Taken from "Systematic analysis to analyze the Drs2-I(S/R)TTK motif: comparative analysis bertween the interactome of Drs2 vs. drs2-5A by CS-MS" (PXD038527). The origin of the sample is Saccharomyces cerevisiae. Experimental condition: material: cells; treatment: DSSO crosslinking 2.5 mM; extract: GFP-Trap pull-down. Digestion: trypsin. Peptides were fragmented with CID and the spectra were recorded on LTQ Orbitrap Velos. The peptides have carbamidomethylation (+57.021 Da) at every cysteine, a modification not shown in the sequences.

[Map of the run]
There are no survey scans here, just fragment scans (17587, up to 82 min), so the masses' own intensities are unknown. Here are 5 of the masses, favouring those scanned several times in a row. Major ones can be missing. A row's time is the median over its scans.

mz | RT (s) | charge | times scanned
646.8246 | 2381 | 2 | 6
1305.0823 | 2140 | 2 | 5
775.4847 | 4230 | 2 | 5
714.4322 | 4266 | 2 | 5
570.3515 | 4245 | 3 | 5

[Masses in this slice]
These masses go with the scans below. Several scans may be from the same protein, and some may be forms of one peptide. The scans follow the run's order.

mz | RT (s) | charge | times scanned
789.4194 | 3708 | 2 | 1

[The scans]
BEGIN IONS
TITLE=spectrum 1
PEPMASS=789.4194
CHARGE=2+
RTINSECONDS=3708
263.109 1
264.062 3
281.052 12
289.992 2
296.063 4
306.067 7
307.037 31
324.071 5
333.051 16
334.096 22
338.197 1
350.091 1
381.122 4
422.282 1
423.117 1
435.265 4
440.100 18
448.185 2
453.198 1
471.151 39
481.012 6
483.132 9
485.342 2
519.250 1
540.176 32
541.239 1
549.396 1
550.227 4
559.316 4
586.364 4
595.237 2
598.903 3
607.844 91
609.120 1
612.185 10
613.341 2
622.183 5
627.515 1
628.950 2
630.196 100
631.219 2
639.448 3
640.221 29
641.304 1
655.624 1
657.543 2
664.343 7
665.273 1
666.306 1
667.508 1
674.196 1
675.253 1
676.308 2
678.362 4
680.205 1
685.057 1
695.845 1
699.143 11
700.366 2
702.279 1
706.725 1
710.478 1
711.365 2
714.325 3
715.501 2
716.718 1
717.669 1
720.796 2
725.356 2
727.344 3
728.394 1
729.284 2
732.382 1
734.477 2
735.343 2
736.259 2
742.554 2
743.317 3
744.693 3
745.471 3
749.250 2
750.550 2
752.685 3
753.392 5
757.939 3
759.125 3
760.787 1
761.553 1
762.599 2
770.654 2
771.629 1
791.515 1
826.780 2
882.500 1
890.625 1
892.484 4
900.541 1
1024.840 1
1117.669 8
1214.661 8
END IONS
Top candidate: YSLPPQTIQDLFR
Est. probability: 90%
Labelled peaks: y3 at 435.265, y9^2 at 559.316, y10^2 at 607.844, y5 at 678.362, b8-H2O at 882.500, y7 at 892.484, y10 at 1214.661

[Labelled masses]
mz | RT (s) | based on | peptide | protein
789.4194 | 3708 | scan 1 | YSLPPQTIQDLFR | RGD3